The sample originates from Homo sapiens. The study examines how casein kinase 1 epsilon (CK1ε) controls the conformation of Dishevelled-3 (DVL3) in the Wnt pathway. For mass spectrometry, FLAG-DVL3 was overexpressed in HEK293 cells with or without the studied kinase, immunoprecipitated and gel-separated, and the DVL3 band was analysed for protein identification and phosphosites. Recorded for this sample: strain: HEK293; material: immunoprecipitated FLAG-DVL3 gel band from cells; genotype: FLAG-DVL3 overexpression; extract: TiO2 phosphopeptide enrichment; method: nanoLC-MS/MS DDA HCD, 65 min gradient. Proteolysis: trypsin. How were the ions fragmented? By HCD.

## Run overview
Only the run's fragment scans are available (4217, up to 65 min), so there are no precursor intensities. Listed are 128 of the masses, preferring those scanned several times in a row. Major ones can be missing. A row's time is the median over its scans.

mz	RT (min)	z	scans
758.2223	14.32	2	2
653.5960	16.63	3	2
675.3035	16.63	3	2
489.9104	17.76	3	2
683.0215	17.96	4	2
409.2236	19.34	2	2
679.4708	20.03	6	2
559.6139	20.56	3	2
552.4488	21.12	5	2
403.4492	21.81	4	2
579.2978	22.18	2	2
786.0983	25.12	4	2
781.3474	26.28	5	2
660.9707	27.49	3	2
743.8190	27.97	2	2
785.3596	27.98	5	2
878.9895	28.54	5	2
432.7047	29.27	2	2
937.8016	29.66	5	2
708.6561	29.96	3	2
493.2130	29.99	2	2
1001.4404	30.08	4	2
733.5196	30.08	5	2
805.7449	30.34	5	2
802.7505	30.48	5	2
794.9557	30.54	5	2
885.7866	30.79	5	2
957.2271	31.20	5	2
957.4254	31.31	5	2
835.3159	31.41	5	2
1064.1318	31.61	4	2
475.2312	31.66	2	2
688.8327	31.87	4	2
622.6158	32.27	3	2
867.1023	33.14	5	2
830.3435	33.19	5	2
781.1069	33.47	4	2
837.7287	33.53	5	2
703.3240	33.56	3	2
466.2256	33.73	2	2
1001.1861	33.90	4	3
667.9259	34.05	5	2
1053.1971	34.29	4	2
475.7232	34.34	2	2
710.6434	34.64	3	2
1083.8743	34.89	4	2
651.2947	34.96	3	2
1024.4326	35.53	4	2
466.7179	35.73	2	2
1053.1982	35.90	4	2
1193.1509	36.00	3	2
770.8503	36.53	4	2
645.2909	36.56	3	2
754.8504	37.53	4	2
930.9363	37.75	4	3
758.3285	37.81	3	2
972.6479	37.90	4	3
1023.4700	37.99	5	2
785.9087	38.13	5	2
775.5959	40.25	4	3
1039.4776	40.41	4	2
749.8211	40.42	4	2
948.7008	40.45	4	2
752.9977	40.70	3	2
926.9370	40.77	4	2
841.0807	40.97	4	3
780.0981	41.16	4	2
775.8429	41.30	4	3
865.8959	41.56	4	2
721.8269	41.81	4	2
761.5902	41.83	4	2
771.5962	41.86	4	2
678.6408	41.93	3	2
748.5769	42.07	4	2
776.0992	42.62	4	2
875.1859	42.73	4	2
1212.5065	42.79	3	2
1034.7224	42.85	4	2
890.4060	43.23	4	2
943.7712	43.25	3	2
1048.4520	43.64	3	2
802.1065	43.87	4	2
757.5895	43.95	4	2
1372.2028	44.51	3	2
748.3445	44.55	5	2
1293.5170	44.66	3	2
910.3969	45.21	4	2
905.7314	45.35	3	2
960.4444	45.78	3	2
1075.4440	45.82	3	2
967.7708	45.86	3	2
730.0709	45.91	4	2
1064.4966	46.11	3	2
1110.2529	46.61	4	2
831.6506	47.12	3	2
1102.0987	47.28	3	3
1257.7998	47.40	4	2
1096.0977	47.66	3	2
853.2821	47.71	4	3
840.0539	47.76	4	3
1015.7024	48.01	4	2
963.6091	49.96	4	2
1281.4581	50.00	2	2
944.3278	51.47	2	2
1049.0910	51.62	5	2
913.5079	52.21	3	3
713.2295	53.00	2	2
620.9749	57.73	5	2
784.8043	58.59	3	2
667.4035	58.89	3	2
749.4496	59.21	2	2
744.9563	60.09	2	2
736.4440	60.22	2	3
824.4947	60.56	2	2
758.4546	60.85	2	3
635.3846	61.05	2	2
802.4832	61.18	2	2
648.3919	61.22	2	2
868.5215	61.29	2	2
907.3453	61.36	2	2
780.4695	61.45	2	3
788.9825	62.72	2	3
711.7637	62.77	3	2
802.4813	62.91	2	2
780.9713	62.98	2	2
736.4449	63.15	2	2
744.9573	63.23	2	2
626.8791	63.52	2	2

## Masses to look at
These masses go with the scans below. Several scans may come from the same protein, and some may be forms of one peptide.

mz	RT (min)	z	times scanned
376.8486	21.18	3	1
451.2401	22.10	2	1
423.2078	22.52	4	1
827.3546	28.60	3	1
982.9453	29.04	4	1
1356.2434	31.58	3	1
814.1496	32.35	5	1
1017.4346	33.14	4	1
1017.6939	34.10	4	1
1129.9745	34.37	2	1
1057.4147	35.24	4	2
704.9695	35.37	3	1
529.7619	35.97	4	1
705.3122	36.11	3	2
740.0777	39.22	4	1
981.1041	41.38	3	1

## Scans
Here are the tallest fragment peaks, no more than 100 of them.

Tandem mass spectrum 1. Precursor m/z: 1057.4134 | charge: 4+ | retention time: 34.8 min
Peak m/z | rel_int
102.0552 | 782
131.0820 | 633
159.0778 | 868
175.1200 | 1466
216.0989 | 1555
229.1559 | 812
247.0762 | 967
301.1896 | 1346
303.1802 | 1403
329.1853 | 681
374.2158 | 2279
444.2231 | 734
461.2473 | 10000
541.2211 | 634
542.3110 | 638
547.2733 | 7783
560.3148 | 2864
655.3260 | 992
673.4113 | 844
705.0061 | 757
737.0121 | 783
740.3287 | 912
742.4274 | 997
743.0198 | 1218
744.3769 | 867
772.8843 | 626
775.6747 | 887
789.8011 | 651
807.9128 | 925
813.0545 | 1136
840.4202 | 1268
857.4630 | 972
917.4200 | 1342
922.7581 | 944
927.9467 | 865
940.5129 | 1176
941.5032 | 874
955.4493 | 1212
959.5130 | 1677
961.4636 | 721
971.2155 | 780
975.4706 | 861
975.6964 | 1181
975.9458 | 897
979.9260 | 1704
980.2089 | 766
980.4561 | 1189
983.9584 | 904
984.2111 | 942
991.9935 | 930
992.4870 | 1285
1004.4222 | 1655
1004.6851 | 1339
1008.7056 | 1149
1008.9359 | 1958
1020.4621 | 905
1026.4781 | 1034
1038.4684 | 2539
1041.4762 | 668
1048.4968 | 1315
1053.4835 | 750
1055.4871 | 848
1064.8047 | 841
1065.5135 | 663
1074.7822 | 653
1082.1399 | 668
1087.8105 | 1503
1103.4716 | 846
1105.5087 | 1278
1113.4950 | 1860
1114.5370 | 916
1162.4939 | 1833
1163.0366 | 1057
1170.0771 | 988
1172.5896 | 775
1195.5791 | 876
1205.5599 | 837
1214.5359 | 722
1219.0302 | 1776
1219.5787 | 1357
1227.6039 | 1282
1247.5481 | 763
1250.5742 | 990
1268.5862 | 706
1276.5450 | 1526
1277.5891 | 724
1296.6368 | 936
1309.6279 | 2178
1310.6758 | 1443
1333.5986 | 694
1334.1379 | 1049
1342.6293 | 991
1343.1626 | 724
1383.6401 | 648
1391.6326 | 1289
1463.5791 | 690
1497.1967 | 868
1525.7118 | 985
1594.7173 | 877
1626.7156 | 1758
Putative IDs:
  TGGIGDSRPPSFHPHAGGGS(+79.97)QENLDNDT(+79.97)ET(+79.97)DS(+79.97)LVSAQR: good, 85%
Source protein: Segment polarity protein dishevelled homolog DVL-3 (DVL3, Q92997)
Assignments: 102.0552: immonium E, 131.0820: a2+, 159.0778: b2+, 175.1200: y1+, 216.0989: b3+, 301.1896: a4+, 303.1802: y2+, 329.1853: b4+, 374.2158: y3+, 444.2231: y4-NH3+, 461.2473: y4+, 542.3110: y5-H2O+, 560.3148: y5+, 655.3260: b13++, 673.4113: y6+, 742.4274: y7-H3PO4+, 744.3769: b8+, 807.9128: b16++, 857.4630: y8-H3PO4+, 927.9467: b20-H3PO4++, 1038.4684: y9-H3PO4+, 1113.4950: b23-H3PO4++, 1162.4939: b23++, 1170.0771: b24-H3PO4++, 1172.5896: b12+, 1219.0302: b24++, 1276.5450: b25++, 1309.6279: b13+, 1333.5986: b26++, 1463.5791: y12-H3PO4+, 1525.7118: b15-H2O+

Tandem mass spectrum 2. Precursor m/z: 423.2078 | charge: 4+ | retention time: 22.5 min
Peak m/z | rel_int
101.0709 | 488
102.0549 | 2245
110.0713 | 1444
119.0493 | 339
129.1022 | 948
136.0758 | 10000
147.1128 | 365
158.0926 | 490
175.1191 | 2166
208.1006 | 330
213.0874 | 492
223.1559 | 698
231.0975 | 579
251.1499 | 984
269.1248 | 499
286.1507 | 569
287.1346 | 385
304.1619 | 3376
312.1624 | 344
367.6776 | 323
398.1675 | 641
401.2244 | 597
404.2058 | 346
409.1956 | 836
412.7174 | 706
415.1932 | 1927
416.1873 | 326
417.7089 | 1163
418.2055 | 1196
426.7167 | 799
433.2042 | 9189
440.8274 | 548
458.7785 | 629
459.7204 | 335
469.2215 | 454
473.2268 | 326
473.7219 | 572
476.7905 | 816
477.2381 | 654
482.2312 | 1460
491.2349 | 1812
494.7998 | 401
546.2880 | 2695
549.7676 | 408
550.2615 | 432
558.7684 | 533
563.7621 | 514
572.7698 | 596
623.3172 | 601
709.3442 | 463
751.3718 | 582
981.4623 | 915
Putative IDs:
  HLKEDQTEYLEER: firm, 99%
Source protein: Heat shock protein HSP 90-beta (HSP90AB1, P08238) (or a close relative)
Assignments: 101.0709: immonium Q, 102.0549: immonium E, 110.0713: immonium H, 136.0758: immonium Y, 158.0926: y1-NH3+, 175.1191: y1+, 208.1006: y3-H2O++, 213.0874: internal-TE-H2O, 223.1559: a2+, 231.0975: internal-TE, 251.1499: b2+, 286.1507: y2-H2O+, 287.1346: y2-NH3+, 304.1619: y2+, 312.1624: b5++, 367.6776: b6-NH3++, 415.1932: y3-H2O+, 417.7089: b7-H2O++, 418.2055: b7-NH3++, 426.7167: b7++, 433.2042: y3+, 482.2312: b8-H2O++, 491.2349: b8++, 546.2880: y4+, 563.7621: b9-H2O++, 572.7698: b9++, 623.3172: b5+, 709.3442: y5+, 751.3718: b6+, 981.4623: b8+

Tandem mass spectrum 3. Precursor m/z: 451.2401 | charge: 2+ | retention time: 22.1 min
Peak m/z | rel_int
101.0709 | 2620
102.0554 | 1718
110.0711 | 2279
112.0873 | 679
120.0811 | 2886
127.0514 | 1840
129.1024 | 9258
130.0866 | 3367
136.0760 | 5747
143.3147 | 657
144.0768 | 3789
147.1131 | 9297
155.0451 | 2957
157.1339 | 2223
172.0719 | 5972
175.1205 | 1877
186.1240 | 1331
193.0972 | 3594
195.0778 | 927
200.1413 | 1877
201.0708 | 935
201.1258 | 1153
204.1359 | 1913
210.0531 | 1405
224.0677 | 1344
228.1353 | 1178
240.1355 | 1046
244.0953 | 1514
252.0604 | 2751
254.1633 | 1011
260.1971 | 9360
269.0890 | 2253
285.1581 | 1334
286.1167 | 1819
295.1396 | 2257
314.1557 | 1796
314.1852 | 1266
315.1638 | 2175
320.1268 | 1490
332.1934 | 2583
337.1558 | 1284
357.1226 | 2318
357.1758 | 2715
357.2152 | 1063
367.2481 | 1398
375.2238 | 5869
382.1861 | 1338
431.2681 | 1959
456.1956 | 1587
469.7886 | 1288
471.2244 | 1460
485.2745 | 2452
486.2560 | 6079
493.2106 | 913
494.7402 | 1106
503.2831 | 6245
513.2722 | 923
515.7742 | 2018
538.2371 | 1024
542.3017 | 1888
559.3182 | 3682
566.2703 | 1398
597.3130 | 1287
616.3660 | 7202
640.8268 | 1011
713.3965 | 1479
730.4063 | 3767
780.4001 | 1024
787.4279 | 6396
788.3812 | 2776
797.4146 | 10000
Putative IDs:
  NGNLQDLK: firm, 99%
Source protein: Cold shock domain-containing protein E1 (CSDE1, O75534)
Assignments: 101.0709: immonium Q, 129.1024: y1-H2O+, 130.0866: y1-NH3+, 144.0768: a2+, 147.1131: y1+, 155.0451: b2-NH3+, 172.0719: b2+, 200.1413: internal-NL-CO, 228.1353: internal-NL, 244.0953: internal-QD, 260.1971: y2+, 269.0890: b3-NH3+, 285.1581: internal-GNL, 286.1167: b3+, 357.1758: internal-LQD, 357.2152: y3-H2O+, 375.2238: y3+, 485.2745: y4-H2O+, 486.2560: y4-NH3+, 503.2831: y4+, 616.3660: y5+, 730.4063: y6+, 787.4279: y7+

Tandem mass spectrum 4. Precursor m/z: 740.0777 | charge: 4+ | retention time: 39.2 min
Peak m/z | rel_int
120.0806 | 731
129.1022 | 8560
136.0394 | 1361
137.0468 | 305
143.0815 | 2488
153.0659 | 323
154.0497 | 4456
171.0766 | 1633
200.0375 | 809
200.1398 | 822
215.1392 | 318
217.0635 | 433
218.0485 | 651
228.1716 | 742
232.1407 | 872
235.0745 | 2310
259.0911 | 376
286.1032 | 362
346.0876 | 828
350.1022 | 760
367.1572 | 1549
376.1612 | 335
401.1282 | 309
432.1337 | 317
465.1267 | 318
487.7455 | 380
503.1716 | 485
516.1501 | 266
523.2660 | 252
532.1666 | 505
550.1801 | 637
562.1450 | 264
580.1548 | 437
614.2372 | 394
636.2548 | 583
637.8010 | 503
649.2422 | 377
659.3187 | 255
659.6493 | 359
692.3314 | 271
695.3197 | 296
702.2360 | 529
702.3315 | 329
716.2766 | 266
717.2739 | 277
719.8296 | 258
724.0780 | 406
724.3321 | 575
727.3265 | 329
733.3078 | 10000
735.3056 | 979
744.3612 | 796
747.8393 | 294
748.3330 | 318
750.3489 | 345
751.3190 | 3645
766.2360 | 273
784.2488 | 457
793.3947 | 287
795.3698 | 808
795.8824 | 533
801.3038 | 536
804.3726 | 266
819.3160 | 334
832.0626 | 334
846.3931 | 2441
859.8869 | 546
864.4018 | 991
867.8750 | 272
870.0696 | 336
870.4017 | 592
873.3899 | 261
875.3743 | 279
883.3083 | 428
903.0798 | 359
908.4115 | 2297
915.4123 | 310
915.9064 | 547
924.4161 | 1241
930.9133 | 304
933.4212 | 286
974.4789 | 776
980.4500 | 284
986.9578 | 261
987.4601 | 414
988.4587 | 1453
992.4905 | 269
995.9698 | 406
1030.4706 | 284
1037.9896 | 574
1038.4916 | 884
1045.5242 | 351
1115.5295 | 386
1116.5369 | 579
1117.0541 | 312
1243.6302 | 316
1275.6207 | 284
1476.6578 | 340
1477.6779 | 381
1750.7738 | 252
Putative IDs:
  SM(+15.99)DDDFGVVKEEISDDNAKLPC(+57.02)FN(-17.03)GR: fair, 75%
Source protein: Segment polarity protein dishevelled homolog DVL-3 (DVL3, Q92997), if the peptide is right
Assignments: 120.0806: immonium F, 171.0766: b2-CH4SO+, 200.1398: internal-AK, 217.0635: b2-H2O+, 228.1716: internal-VK, 232.1407: y2+, 235.0745: b2+, 259.0911: internal-EE, 286.1032: b3-CH4SO+, 346.0876: internal-DDD, 350.1022: b3+, 367.1572: y6++, 401.1282: b4-CH4SO+, 432.1337: internal-SDDN, 465.1267: b4+, 487.7455: y8++, 523.2660: y9++, 562.1450: b5-H2O+, 580.1548: b5+, 636.2548: y5+, 637.8010: y11++, 659.3187: y17+++, 659.6493: y17+++ M+1, 692.3314: y18+++, 695.3197: y12++, 716.2766: y6-NH3+, 724.0780: parent-CH4SO++++, 724.3321: parent-CH4SO++++ M+1, 733.3078: y6+, 744.3612: y20+++, 766.2360: b7-H2O+, 784.2488: b7+, 793.3947: y21+++, 795.3698: y14++, 819.3160: b8-CH4SO+, 846.3931: y7+, 859.8869: y15++, 870.0696: y23+++, 870.4017: y23+++ M+1, 883.3083: b8+, 908.4115: y24+++, 915.4123: y16-H2O++, 915.9064: y16-NH3++, 924.4161: y16++, 974.4789: y8+, 988.4587: y17++, 1037.9896: y18++, 1038.4916: y18++ M+1, 1045.5242: y9+, 1476.6578: y13+

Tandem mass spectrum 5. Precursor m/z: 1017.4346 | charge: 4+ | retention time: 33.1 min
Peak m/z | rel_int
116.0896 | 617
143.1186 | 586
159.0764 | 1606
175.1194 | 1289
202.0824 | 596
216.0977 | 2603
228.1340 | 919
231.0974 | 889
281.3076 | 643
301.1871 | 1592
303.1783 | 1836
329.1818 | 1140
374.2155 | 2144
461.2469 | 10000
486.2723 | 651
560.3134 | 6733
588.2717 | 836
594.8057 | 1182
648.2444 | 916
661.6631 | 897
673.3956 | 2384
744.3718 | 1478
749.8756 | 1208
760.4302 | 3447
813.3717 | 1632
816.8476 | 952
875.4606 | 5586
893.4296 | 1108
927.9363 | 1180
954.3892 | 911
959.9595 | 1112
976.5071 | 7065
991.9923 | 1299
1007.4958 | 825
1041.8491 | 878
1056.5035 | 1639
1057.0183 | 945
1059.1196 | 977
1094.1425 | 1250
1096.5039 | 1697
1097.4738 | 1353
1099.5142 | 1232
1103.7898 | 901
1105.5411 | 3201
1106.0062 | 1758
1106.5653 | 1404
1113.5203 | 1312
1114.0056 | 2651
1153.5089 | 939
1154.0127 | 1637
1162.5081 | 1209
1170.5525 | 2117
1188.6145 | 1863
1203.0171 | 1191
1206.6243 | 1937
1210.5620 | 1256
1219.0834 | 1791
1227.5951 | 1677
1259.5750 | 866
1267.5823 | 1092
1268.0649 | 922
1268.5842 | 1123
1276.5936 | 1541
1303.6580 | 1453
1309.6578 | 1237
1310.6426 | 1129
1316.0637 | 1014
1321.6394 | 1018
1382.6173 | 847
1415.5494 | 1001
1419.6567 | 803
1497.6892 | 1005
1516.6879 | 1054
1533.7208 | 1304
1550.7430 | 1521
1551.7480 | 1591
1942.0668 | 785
Against scan 1, the neutral mass is about 159.92 Da lighter. Recurring here: that scan's b8+, b23++, y1+, y2+, y3+, y4+, y5+ and y6+.
Putative IDs:
  TGGIGDSRPPSFHPHAGGGS(+79.97)QENLDNDT(+79.97)ETDSLVSAQR: fair, 70%
  TGGIGDSRPPS(+79.97)FHPHAGGGSQENLDNDT(+79.97)ETDSLVSAQR: speculative, 15%
  TGGIGDSRPPS(+79.97)FHPHAGGGS(+79.97)QENLDNDTETDSLVSAQR: speculative, 5%
The site of the modification is ambiguous.
Source protein: Segment polarity protein dishevelled homolog DVL-3 (DVL3, Q92997)
Assignments (top candidate): 159.0764: b2+, 175.1194: y1+, 216.0977: b3+, 228.1340: internal-NL, 231.0974: internal-ET, 301.1871: a4+, 303.1783: y2+, 329.1818: b4+, 374.2155: y3+, 461.2469: y4+, 560.3134: y5+, 588.2717: b7+, 594.8057: y11-H3PO4++, 673.3956: y6+, 744.3718: b8+, 760.4302: y7+, 875.4606: y8+, 893.4296: b19++, 927.9363: b20-H3PO4++, 976.5071: y9+, 1007.4958: b11-H2O+, 1105.5411: y10+, 1113.5203: b23-H3PO4++, 1162.5081: b23++

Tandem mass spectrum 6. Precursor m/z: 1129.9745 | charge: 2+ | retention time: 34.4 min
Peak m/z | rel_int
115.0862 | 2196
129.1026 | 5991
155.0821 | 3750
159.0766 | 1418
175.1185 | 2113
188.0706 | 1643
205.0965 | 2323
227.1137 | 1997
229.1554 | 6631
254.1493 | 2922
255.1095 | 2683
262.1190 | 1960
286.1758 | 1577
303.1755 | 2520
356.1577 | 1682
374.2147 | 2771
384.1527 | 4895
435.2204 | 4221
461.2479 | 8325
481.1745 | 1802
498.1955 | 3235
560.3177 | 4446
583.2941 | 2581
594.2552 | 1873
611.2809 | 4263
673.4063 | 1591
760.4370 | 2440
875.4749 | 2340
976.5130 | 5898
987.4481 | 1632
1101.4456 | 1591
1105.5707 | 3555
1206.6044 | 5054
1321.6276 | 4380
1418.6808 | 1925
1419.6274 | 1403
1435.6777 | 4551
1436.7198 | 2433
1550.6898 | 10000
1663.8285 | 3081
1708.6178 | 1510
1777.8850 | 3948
Relative to scan 1, the neutral mass is about 1967.69 Da lighter. The peaks in common include scan 1's y1+, y2+, y3+, y4+, y5+ and y6+.
Putative IDs:
  GS(+79.97)QENLDNDTETDSLVSAQR: firm, 99%
Source protein: Segment polarity protein dishevelled homolog DVL-3 (DVL3, Q92997)
Assignments: 159.0766: internal-SA, 175.1185: y1+, 255.1095: b3-H3PO4+, 303.1755: y2+, 374.2147: y3+, 384.1527: b4-H3PO4+, 461.2479: y4+, 498.1955: b5-H3PO4+, 560.3177: y5+, 611.2809: b6-H3PO4+, 673.4063: y6+, 760.4370: y7+, 875.4749: y8+, 976.5130: y9+, 1101.4456: y19++, 1206.6044: y11+, 1321.6276: y12+, 1435.6777: y13+, 1550.6898: y14+

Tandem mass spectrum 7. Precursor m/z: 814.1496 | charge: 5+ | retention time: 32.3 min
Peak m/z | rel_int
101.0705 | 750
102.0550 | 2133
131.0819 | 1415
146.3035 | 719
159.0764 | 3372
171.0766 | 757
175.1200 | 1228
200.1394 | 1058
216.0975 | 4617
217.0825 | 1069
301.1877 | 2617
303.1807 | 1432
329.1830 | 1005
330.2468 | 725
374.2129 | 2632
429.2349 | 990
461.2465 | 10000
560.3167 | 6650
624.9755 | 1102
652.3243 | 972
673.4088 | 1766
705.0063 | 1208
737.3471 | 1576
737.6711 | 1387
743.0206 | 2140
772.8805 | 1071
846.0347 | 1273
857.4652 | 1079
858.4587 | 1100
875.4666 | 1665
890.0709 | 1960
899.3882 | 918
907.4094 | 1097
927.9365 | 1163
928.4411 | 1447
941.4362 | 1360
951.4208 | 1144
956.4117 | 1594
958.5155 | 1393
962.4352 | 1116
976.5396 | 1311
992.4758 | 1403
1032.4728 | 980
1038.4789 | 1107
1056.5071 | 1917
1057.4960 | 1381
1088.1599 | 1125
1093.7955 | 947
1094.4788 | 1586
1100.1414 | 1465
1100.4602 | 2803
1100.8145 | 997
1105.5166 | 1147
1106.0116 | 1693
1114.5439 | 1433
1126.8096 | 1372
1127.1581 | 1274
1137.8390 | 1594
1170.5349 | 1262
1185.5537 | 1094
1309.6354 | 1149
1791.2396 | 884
Putative IDs:
  TGGIGDSRPPSFHPHAGGGS(+79.97)QENLDNDT(+79.97)ETDSLVSAQR: speculative, 35%
  TGGIGDSRPPSFHPHAGGGS(+79.97)QENLDNDTET(+79.97)DSLVSAQR: speculative, 30%
  TGGIGDSRPPSFHPHAGGGS(+79.97)QENLDNDTETDS(+79.97)LVSAQR: speculative, 10%
The site of the modification is ambiguous.
Source protein: Segment polarity protein dishevelled homolog DVL-3 (DVL3, Q92997), if the peptide is right
Assignments (top candidate): 101.0705: immonium Q, 102.0550: immonium E, 131.0819: a2+, 159.0764: b2+, 175.1200: y1+, 216.0975: b3+, 301.1877: a4+, 303.1807: y2+, 329.1830: b4+, 374.2129: y3+, 429.2349: y8-H2O++, 461.2465: y4+, 560.3167: y5+, 673.4088: y6+, 875.4666: y8+, 927.9365: b20-H3PO4++, 928.4411: b20-H3PO4++ M+1, 1309.6354: b13+

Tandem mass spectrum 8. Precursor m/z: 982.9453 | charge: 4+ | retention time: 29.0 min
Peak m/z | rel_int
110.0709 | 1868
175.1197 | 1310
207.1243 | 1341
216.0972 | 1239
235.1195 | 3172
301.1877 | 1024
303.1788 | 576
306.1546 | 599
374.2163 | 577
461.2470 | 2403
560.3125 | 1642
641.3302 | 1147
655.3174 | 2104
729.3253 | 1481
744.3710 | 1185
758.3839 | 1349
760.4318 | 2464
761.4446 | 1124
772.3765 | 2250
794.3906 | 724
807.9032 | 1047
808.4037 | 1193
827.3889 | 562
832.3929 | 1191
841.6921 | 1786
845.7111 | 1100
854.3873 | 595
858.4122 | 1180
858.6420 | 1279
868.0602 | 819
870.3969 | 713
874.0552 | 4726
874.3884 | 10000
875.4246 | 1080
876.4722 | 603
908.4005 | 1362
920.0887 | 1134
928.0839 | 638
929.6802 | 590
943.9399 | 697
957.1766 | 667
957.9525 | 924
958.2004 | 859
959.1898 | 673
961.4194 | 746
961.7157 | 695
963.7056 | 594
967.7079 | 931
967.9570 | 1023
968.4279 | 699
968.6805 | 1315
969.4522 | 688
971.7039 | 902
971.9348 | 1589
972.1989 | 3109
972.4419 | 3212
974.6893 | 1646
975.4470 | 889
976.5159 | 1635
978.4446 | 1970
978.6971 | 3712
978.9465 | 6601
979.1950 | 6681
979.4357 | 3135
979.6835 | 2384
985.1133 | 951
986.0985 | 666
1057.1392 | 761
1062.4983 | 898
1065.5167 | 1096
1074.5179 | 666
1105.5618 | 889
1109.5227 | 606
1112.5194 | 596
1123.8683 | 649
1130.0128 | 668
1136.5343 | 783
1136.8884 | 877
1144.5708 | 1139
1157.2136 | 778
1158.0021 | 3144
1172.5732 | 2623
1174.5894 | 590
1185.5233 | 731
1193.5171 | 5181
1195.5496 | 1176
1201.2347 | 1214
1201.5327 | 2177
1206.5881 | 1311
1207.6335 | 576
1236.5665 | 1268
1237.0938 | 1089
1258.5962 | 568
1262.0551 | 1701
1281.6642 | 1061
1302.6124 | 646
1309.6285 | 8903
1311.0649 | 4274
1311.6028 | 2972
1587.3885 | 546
Putative IDs:
  TGGIGDSRPPSFHPHAGGGSQENLDNDTETDSLVSAQR, carrying a sodium ion in place of a proton (+21.982 Da) at an undetermined site: tentative, 40%
Source protein: Segment polarity protein dishevelled homolog DVL-3 (DVL3, Q92997), if the peptide is right
Assignments: 110.0709: immonium H, 175.1197: y1+, 216.0972: b3+, 303.1788: y2+, 306.1546: internal-PHA, 374.2163: y3+, 461.2470: y4+, 560.3125: y5+, 655.3174: b13++, 729.3253: y13++, 744.3710: b8+, 760.4318: y7+, 772.3765: b15++, 807.9032: b16++, 808.4037: b16++ M+1, 827.3889: b17-H2O++, 841.6921: y24+++, 874.0552: y25+++, 874.3884: y25+++ M+1, 908.4005: b27+++, 976.5159: y9+, 978.4446: parent-H2O++++, 978.6971: parent-NH3++++, 978.9465: parent-NH3++++ M+1, 979.1950: parent-NH3++++ M+2, 985.1133: b29+++, 1057.1392: b31+++, 1105.5618: y10+, 1144.5708: a12+, 1158.0021: y22++, 1172.5732: b12+, 1193.5171: y23++, 1206.5881: y11+, 1236.5665: b25++, 1262.0551: y24++, 1309.6285: b13+

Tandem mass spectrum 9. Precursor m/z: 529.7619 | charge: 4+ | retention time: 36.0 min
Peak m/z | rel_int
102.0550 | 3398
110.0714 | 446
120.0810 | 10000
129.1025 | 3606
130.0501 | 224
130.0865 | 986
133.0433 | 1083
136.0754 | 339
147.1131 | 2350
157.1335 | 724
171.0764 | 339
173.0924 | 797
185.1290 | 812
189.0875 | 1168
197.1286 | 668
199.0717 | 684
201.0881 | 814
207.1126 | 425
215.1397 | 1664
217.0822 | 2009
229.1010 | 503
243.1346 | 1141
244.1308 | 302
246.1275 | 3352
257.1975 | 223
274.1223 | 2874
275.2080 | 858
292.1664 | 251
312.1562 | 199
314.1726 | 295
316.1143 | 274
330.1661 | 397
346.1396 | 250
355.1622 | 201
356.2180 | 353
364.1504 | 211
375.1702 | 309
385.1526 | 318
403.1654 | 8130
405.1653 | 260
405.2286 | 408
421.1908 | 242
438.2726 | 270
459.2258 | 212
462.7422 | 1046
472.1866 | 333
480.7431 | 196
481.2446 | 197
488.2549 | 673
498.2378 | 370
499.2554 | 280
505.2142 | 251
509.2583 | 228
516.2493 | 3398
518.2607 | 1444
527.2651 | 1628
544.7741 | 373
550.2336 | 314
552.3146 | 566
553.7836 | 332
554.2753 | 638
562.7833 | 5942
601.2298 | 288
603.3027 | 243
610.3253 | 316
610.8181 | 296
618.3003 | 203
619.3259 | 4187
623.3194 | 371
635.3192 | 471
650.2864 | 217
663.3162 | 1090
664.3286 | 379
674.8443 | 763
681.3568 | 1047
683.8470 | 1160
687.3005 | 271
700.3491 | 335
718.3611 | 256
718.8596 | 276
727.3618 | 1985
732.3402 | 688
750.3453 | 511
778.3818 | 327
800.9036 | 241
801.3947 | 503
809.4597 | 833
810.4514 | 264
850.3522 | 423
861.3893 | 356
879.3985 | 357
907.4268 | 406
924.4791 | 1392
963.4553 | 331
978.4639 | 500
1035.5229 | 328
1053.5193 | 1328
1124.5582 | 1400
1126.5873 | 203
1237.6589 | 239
Putative IDs:
  C(+57.02)LELFSELAEDKENYKK: firm, 99%
Source protein: Heat shock protein HSP 90-beta (HSP90AB1, P08238)
Assignments: 102.0550: immonium E, 120.0810: immonium F, 129.1025: y1-H2O+, 130.0865: y1-NH3+, 133.0433: a1+, 136.0754: immonium Y, 147.1131: y1+, 157.1335: internal-LA-CO, 173.0924: internal-AE-CO, 185.1290: internal-LA, 189.0875: internal-SE-CO, 199.0717: internal-SE-H2O, 201.0881: internal-AE, 215.1397: internal-LE-CO, 217.0822: internal-SE, 243.1346: internal-LE, 244.1308: internal-DK, 246.1275: a2+, 257.1975: y2-H2O+, 274.1223: b2+, 275.2080: y2+, 292.1664: internal-YK, 312.1562: internal-SEL-H2O, 314.1726: internal-ELA, 316.1143: internal-AED, 330.1661: internal-SEL, 346.1396: internal-FSE-H2O, 356.2180: internal-LEL, 364.1504: internal-FSE, 375.1702: a3+, 385.1526: b3-H2O+, 403.1654: b3+, 405.2286: y6++, 438.2726: y3+, 462.7422: y7++, 488.2549: a4+, 498.2378: b4-H2O+, 516.2493: b4+, 518.2607: y8-H2O++, 527.2651: y8++, 552.3146: y4+, 553.7836: y9-H2O++, 554.2753: y9-NH3++, 562.7833: y9++, 610.3253: y10-H2O++, 610.8181: y10-NH3++, 619.3259: y10++, 635.3192: a5+, 663.3162: b5+, 664.3286: y5-NH3+, 674.8443: y11-H2O++, 681.3568: y5+, 683.8470: y11++, 718.3611: y12-H2O++, 718.8596: y12-H2O++ M+1, 727.3618: y12++, 732.3402: b6-H2O+, 750.3453: b6+, 800.9036: y13++, 809.4597: y6+, 861.3893: b7-H2O+, 879.3985: b7+, 924.4791: y7+, 1053.5193: y8+, 1124.5582: y9+

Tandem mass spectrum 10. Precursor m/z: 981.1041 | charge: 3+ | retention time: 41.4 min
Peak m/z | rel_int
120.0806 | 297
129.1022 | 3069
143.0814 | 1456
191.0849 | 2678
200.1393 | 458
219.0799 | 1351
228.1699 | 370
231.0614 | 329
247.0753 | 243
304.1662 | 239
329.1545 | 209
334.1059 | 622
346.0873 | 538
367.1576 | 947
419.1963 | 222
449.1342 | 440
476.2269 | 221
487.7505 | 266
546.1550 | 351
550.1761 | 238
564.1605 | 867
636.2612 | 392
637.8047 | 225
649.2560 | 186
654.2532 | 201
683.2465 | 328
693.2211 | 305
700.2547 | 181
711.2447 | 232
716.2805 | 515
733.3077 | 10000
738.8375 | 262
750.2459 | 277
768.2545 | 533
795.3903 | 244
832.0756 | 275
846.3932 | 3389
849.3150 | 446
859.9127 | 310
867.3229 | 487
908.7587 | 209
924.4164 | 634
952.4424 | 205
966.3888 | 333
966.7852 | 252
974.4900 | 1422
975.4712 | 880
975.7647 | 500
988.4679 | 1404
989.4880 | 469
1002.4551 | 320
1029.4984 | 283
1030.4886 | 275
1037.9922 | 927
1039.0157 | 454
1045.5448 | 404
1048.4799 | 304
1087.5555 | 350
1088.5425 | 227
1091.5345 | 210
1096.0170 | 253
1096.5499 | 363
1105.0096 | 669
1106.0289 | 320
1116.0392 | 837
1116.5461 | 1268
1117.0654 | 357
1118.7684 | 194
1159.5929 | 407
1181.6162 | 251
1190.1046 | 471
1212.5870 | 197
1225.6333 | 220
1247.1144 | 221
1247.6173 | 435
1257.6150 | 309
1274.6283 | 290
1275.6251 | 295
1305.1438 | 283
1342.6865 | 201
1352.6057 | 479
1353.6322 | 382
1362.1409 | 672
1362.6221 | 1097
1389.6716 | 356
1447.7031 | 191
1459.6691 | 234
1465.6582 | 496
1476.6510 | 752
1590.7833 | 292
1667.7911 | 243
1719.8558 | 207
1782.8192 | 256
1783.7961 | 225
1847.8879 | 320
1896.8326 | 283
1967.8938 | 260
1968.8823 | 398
Putative IDs:
  SMDDDFGVVKEEISDDNAKLPC(+57.02)FN(-17.03)GR: fair, 70%
Source protein: Segment polarity protein dishevelled homolog DVL-3 (DVL3, Q92997), if the peptide is right
Assignments: 120.0806: immonium F, 191.0849: a2+, 200.1393: internal-AK, 219.0799: b2+, 228.1699: internal-VK, 231.0614: internal-DD, 247.0753: internal-MD, 304.1662: internal-FGV, 329.1545: y3+, 334.1059: b3+, 346.0873: internal-DDD, 367.1576: y6++, 419.1963: internal-DFGV, 449.1342: b4+, 476.2269: y4+, 487.7505: y8++, 546.1550: b5-H2O+, 564.1605: b5+, 636.2612: y5+, 637.8047: y11++, 693.2211: b6-H2O+, 716.2805: y6-NH3+, 733.3077: y6+, 738.8375: y13++, 750.2459: b7-H2O+, 768.2545: b7+, 846.3932: y7+, 849.3150: b8-H2O+, 867.3229: b8+, 924.4164: y16++, 966.3888: b9+, 974.4900: y8+, 988.4679: y17++, 1029.4984: y18-NH3++, 1037.9922: y18++, 1045.5448: y9+, 1048.4799: b19++, 1096.0170: b20-H2O++, 1105.0096: b20++, 1116.0392: y20++, 1116.5461: y20++ M+1, 1362.1409: y24++, 1465.6582: b13+, 1476.6510: y13+

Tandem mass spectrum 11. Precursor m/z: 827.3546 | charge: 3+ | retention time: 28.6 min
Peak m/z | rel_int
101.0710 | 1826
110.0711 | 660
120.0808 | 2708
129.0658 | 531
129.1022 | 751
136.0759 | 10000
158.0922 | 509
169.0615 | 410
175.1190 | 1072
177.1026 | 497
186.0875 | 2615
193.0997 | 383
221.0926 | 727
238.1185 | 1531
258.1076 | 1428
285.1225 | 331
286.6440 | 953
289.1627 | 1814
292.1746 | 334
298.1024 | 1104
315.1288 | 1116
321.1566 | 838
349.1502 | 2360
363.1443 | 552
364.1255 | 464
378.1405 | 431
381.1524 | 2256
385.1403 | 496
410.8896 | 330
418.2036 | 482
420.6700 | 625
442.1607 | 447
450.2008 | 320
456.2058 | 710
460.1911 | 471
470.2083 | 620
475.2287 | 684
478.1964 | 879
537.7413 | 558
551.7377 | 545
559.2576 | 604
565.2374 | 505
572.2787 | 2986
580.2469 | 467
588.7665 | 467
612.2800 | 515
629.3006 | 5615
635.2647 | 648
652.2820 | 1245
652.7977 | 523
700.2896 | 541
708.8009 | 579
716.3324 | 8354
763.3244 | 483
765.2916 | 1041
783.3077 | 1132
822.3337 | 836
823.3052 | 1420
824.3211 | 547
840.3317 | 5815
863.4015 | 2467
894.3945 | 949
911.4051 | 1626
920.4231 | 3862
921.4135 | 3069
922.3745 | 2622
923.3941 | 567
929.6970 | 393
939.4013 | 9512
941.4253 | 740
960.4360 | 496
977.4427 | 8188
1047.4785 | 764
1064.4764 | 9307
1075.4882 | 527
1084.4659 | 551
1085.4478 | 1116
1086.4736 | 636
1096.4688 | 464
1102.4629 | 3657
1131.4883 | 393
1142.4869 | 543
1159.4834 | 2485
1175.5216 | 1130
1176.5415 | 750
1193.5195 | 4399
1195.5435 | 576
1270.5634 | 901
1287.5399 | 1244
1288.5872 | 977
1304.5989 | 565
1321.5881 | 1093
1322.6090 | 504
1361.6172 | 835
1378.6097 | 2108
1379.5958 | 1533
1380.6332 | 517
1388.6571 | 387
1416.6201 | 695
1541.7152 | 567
Putative IDs:
  QDHPSSMGVYGQESGGFSGPGENR: firm, 99%
Source protein: RNA-binding protein EWS (EWSR1, Q01844)
Assignments: 101.0710: a1+, 110.0711: immonium H, 120.0808: immonium F, 136.0759: immonium Y, 158.0922: y1-NH3+, 175.1190: y1+, 186.0875: internal-GQ, 221.0926: internal-YG, 238.1185: y4++, 258.1076: internal-QE, 286.6440: y5++, 289.1627: y2+, 315.1288: internal-GQE, 349.1502: internal-YGQ, 363.1443: b3-H2O+, 364.1255: b3-NH3+, 381.1524: b3+, 418.2036: y3+, 420.6700: b8++, 460.1911: b4-H2O+, 470.2083: b9++, 475.2287: y4+, 478.1964: internal-YGQE, 551.7377: b10++, 559.2576: internal-PSSMGV, 565.2374: b5+, 572.2787: y5+, 580.2469: b11++, 612.2800: y6-NH3+, 629.3006: y6+, 635.2647: b12-H2O++, 652.2820: y13-H2O++, 700.2896: b13-NH3++, 708.8009: b13++, 716.3324: y7+, 783.3077: b7+, 823.3052: b8-NH3+, 840.3317: b8+, 863.4015: y8+, 911.4051: a9+, 920.4231: y9+, 922.3745: b9-NH3+, 939.4013: b9+, 977.4427: y10+, 1064.4764: y11+, 1085.4478: b10-NH3+, 1102.4629: b10+, 1131.4883: a11+, 1159.4834: b11+, 1193.5195: y12+, 1287.5399: b12+, 1321.5881: y13+, 1378.6097: y14+

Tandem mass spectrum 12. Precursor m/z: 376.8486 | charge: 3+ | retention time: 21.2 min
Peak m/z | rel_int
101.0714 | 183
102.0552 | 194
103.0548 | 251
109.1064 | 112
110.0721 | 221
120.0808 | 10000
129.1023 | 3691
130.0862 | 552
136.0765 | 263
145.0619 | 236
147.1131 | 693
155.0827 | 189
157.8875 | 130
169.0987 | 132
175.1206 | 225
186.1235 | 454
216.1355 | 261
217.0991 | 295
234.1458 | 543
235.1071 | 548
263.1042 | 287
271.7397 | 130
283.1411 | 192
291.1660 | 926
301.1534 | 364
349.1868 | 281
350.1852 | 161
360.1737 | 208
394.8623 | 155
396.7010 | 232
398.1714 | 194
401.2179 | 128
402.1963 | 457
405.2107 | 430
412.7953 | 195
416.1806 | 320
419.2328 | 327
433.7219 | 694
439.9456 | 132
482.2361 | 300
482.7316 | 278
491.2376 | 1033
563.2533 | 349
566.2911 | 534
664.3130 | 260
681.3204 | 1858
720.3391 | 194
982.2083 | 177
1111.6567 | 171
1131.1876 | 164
Putative IDs:
  FDGKDFQGSK: firm, 99%
Source protein: RNA-binding protein EWS (EWSR1, Q01844)
Assignments: 101.0714: immonium Q, 120.0808: immonium F, 129.1023: y1-H2O+, 130.0862: y1-NH3+, 145.0619: internal-GS, 147.1131: y1+, 186.1235: internal-GK, 216.1355: y2-H2O+, 234.1458: y2+, 235.1071: a2+, 263.1042: b2+, 291.1660: y3+, 301.1534: internal-DGK, 396.7010: y7-NH3++, 401.2179: y4-H2O+, 402.1963: y4-NH3+, 405.2107: y7++, 416.1806: internal-DGKD, 419.2328: y4+, 433.7219: y8++, 482.2361: y9-H2O++, 482.7316: y9-NH3++, 491.2376: y9++, 563.2533: b5+, 566.2911: y5+, 681.3204: y6+

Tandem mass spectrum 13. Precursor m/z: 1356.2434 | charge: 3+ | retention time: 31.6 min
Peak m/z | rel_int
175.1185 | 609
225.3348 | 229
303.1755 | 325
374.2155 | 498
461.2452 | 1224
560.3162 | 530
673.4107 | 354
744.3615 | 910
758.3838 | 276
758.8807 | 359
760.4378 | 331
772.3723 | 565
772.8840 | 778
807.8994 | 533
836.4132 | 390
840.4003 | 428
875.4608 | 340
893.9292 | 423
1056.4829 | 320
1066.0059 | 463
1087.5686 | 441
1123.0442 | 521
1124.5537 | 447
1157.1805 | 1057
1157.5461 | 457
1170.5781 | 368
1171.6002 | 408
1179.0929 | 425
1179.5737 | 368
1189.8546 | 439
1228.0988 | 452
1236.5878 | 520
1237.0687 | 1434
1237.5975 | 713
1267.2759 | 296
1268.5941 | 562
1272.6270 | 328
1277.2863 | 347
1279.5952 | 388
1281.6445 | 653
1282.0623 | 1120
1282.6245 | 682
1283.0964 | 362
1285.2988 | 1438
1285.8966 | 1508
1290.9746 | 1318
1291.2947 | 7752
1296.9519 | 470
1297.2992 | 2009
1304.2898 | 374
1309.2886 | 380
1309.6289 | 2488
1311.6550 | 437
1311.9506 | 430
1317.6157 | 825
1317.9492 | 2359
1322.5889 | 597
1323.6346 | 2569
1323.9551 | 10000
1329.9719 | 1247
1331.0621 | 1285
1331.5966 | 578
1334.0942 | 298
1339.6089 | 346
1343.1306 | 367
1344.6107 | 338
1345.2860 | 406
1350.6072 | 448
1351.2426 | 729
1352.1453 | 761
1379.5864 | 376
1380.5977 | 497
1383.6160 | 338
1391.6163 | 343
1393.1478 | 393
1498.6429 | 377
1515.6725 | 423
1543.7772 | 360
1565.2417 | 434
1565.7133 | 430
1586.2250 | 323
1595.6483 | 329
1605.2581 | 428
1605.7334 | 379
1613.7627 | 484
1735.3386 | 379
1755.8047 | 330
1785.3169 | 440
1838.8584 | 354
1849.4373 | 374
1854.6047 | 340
Putative IDs:
  TGGIGDSRPPSFHPHAGGGSQENLDNDT(+79.97)ET(+79.97)DSLVSAQR: tentative, 40%
  TGGIGDSRPPSFHPHAGGGS(+79.97)QENLDNDT(+79.97)ETDSLVSAQR: speculative, 20%
  TGGIGDSRPPSFHPHAGGGS(+79.97)QENLDNDTET(+79.97)DSLVSAQR: speculative, 15%
  TGGIGDSRPPSFHPHAGGGSQENLDNDT(+79.97)ETDS(+79.97)LVSAQR: speculative, 5%
The site of the modification is ambiguous.
Source protein: Segment polarity protein dishevelled homolog DVL-3 (DVL3, Q92997)
Assignments (top candidate): 175.1185: y1+, 303.1755: y2+, 374.2155: y3+, 461.2452: y4+, 560.3162: y5+, 673.4107: y6+, 744.3615: b8+, 760.4378: y7+, 772.3723: b15++, 807.8994: b16++, 836.4132: b17++, 875.4608: y8+, 1056.4829: y9+, 1236.5878: b25++, 1281.6445: a13+, 1282.0623: y24-H3PO4++, 1309.6289: b13+

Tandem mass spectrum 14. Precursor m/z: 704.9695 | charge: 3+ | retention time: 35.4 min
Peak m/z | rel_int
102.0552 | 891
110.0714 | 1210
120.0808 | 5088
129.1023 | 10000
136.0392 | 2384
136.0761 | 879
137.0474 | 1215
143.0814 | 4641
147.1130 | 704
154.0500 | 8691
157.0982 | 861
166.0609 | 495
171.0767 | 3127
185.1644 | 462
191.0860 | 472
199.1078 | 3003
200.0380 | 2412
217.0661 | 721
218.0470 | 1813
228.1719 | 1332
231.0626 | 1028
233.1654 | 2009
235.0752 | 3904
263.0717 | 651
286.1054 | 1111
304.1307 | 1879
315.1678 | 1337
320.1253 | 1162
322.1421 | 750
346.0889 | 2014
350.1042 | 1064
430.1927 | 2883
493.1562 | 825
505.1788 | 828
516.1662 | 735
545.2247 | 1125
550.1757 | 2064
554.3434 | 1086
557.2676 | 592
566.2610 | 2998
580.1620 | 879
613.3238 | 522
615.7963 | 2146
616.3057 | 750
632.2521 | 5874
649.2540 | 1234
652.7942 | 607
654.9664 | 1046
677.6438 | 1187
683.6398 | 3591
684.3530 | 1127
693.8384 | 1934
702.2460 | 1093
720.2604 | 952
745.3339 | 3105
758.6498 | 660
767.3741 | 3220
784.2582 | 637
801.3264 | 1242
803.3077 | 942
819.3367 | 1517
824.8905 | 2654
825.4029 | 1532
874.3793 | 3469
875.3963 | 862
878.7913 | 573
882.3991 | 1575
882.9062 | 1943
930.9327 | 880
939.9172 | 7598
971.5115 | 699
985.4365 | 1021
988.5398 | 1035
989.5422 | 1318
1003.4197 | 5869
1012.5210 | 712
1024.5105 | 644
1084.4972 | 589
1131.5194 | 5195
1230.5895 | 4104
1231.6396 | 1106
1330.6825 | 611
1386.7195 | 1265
Putative IDs:
  SM(+15.99)DDDFGVVKEEISDDN(-17.03)AK: fair, 75%
Source protein: Segment polarity protein dishevelled homolog DVL-3 (DVL3, Q92997), if the peptide is right
Assignments: 102.0552: immonium E, 120.0808: immonium F, 129.1023: y1-H2O+, 147.1130: y1+, 157.0982: internal-GV, 171.0767: b2-CH4SO+, 217.0661: b2-H2O+, 228.1719: internal-VK, 231.0626: internal-DD, 235.0752: b2+, 263.0717: internal-M(+15.99)D, 286.1054: b3-CH4SO+, 315.1678: y3+, 320.1253: internal-DFG, 346.0889: internal-DDD, 350.1042: b3+, 430.1927: y4+, 493.1562: internal-DDDF, 545.2247: y5+, 557.2676: y10-H2O++, 566.2610: y10++, 580.1620: b5+, 615.7963: y11++, 632.2521: y6+, 683.6398: parent-CH4SO+++, 693.8384: y13++, 745.3339: y7+, 767.3741: y14++, 784.2582: b7+, 824.8905: y15++, 874.3793: y8+, 882.3991: y16++, 882.9062: y16++ M+1, 939.9172: y17++, 1003.4197: y9+, 1131.5194: y10+, 1230.5895: y11+

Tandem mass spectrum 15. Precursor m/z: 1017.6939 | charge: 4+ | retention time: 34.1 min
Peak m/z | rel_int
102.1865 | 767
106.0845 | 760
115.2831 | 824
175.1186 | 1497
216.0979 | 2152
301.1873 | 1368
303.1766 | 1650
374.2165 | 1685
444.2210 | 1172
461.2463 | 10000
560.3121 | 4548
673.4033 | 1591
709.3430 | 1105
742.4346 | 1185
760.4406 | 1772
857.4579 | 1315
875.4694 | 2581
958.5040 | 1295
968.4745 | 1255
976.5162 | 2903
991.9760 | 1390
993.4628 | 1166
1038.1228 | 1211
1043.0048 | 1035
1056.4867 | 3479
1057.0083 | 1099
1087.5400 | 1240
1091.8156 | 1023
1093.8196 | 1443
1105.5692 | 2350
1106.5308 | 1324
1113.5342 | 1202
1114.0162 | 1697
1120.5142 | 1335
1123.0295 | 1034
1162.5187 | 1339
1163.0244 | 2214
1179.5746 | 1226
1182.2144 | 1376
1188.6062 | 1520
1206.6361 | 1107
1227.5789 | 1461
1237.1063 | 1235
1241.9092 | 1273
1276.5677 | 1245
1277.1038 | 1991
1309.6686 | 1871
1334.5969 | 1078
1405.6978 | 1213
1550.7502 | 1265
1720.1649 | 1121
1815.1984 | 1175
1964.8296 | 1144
Putative IDs:
  TGGIGDS(+79.97)RPPSFHPHAGGGSQENLDNDT(+79.97)ETDSLVSAQR at M+1: speculative, 20%
  TGGIGDSRPPS(+79.97)FHPHAGGGSQENLDNDT(+79.97)ETDSLVSAQR at M+1: speculative, 15%
  TGGIGDS(+79.97)RPPSFHPHAGGGSQENLDNDTET(+79.97)DSLVSAQR at M+1: speculative, 10%
  TGGIGDSRPPS(+79.97)FHPHAGGGSQENLDNDTET(+79.97)DSLVSAQR at M+1: speculative, 10%
The site of the modification is ambiguous.
Source protein: Segment polarity protein dishevelled homolog DVL-3 (DVL3, Q92997), if the peptide is right
Assignments (top candidate): 175.1186: y1+, 216.0979: b3+, 303.1766: y2+, 374.2165: y3+, 444.2210: y4-NH3+, 461.2463: y4+, 560.3121: y5+, 673.4033: y6+, 709.3430: y13-H3PO4++, 742.4346: y7-H2O+, 760.4406: y7+, 857.4579: y8-H2O+, 875.4694: y8+, 958.5040: y9-H2O+, 976.5162: y9+, 991.9760: b21-H3PO4++, 1056.4867: b22-H3PO4++, 1087.5400: y10-H2O+, 1105.5692: y10+, 1113.5342: b23-H3PO4++, 1162.5187: b23++, 1163.0244: b23++ M+1, 1188.6062: y11-H3PO4+, 1227.5789: b25-H3PO4++, 1276.5677: b25++

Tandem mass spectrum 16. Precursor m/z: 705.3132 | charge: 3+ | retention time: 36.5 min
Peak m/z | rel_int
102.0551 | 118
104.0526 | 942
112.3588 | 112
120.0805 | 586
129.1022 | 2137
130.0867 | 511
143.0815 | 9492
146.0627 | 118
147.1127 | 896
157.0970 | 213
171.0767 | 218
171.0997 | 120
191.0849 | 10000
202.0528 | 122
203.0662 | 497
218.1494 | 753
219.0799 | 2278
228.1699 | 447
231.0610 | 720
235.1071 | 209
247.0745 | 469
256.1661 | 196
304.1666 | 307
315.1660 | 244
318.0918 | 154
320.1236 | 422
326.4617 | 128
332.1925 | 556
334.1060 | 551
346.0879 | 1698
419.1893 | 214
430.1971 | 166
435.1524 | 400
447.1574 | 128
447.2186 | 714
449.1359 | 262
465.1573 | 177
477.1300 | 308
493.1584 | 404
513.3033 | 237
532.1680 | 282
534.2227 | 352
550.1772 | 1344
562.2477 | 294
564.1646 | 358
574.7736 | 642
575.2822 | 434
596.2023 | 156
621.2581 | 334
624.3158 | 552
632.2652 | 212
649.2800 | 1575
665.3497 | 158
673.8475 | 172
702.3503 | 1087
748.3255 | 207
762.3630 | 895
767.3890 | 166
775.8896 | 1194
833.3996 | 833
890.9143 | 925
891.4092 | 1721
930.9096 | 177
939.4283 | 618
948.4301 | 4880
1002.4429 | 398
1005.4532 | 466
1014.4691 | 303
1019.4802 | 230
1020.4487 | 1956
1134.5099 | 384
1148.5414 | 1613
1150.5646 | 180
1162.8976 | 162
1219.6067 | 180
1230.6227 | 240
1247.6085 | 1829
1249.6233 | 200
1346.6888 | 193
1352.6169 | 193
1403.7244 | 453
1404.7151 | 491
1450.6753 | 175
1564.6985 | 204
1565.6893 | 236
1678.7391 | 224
Putative IDs:
  SMDDDFGVVKEEISDDNAK: firm, 99%
Source protein: Segment polarity protein dishevelled homolog DVL-3 (DVL3, Q92997)
Assignments: 102.0551: immonium E, 104.0526: immonium M, 120.0805: immonium F, 129.1022: y1-H2O+, 130.0867: y1-NH3+, 147.1127: y1+, 157.0970: internal-GV, 191.0849: a2+, 203.0662: internal-SD, 218.1494: y2+, 219.0799: b2+, 228.1699: internal-VK, 231.0610: internal-DD, 247.0745: internal-MD, 256.1661: internal-GVV, 304.1666: internal-FGV, 315.1660: y3-NH3+, 318.0918: internal-SDD, 320.1236: internal-DFG, 332.1925: y3+, 334.1060: b3+, 346.0879: internal-DDD, 419.1893: internal-DFGV, 430.1971: y4-NH3+, 435.1524: internal-DDFG, 447.2186: y4+, 449.1359: b4+, 477.1300: internal-MDDD, 493.1584: internal-DDDF, 562.2477: y5+, 564.1646: b5+, 574.7736: y10++, 624.3158: y11++, 649.2800: y6+, 673.8475: y12++, 702.3503: y13++, 762.3630: y7+, 767.3890: y14-NH3++, 775.8896: y14++, 833.3996: y15++, 890.9143: y16++, 891.4092: y8+, 939.4283: y17-H2O++, 948.4301: y17++, 1002.4429: y9-H2O+, 1005.4532: y18-NH3++, 1020.4487: y9+, 1148.5414: y10+, 1247.6085: y11+, 1346.6888: y12+, 1403.7244: y13+

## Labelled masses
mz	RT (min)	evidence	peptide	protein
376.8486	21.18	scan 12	FDGKDFQGSK	EWSR1
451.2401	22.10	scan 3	NGNLQDLK	CSDE1
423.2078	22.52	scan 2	HLKEDQTEYLEER	HSP90AB1 (or a close relative)
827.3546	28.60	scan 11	QDHPSSMGVYGQESGGFSGPGENR	EWSR1
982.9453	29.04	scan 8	TGGIGDSRPPSFHPHAGGGSQENLDNDTETDSLVSAQR plus a sodium ion in place of a proton (+21.982 Da), site not determined (only a guess)	DVL3, if the peptide is right
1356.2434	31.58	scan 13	TGGIGDSRPPSFHPHAGGGSQENLDNDT(+79.97)ET(+79.97)DSLVSAQR (site uncertain)	DVL3
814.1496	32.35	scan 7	TGGIGDSRPPSFHPHAGGGS(+79.97)QENLDNDT(+79.97)ETDSLVSAQR (only a guess)	DVL3, if the peptide is right
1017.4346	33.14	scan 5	TGGIGDSRPPSFHPHAGGGS(+79.97)QENLDNDT(+79.97)ETDSLVSAQR (site uncertain)	DVL3
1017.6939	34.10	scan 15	TGGIGDS(+79.97)RPPSFHPHAGGGSQENLDNDT(+79.97)ETDSLVSAQR at M+1 (only a guess)	DVL3, if the peptide is right
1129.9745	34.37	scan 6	GS(+79.97)QENLDNDTETDSLVSAQR	DVL3
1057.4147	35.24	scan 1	TGGIGDSRPPSFHPHAGGGS(+79.97)QENLDNDT(+79.97)ET(+79.97)DS(+79.97)LVSAQR	DVL3
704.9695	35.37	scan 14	SM(+15.99)DDDFGVVKEEISDDN(-17.03)AK (uncertain)	DVL3, if the peptide is right
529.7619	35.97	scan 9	C(+57.02)LELFSELAEDKENYKK	HSP90AB1
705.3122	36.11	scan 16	SMDDDFGVVKEEISDDNAK	DVL3
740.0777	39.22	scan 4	SM(+15.99)DDDFGVVKEEISDDNAKLPC(+57.02)FN(-17.03)GR (uncertain)	DVL3, if the peptide is right
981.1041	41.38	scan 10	SMDDDFGVVKEEISDDNAKLPC(+57.02)FN(-17.03)GR (uncertain)	DVL3, if the peptide is right

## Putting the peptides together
- Scans 1, 5, 6, 13 and 16: 3 peptides of Segment polarity protein dishevelled homolog DVL-3 (DVL3, Q92997). These scans cover residues 48-66 and 106-143 of its 716 residues. Scans 4, 7, 8, 10, 14 and 15 may belong here too.
- Scans 2 and 9: 2 peptides of Heat shock protein HSP 90-beta (HSP90AB1, P08238). These scans cover residues 184-196 and 412-428 of its 724 residues. 1 of the peptides could also come from a close relative.
- Scans 11 and 12: 2 peptides of RNA-binding protein EWS (EWSR1, Q01844). These scans cover residues 269-292 and 430-439 of its 656 residues.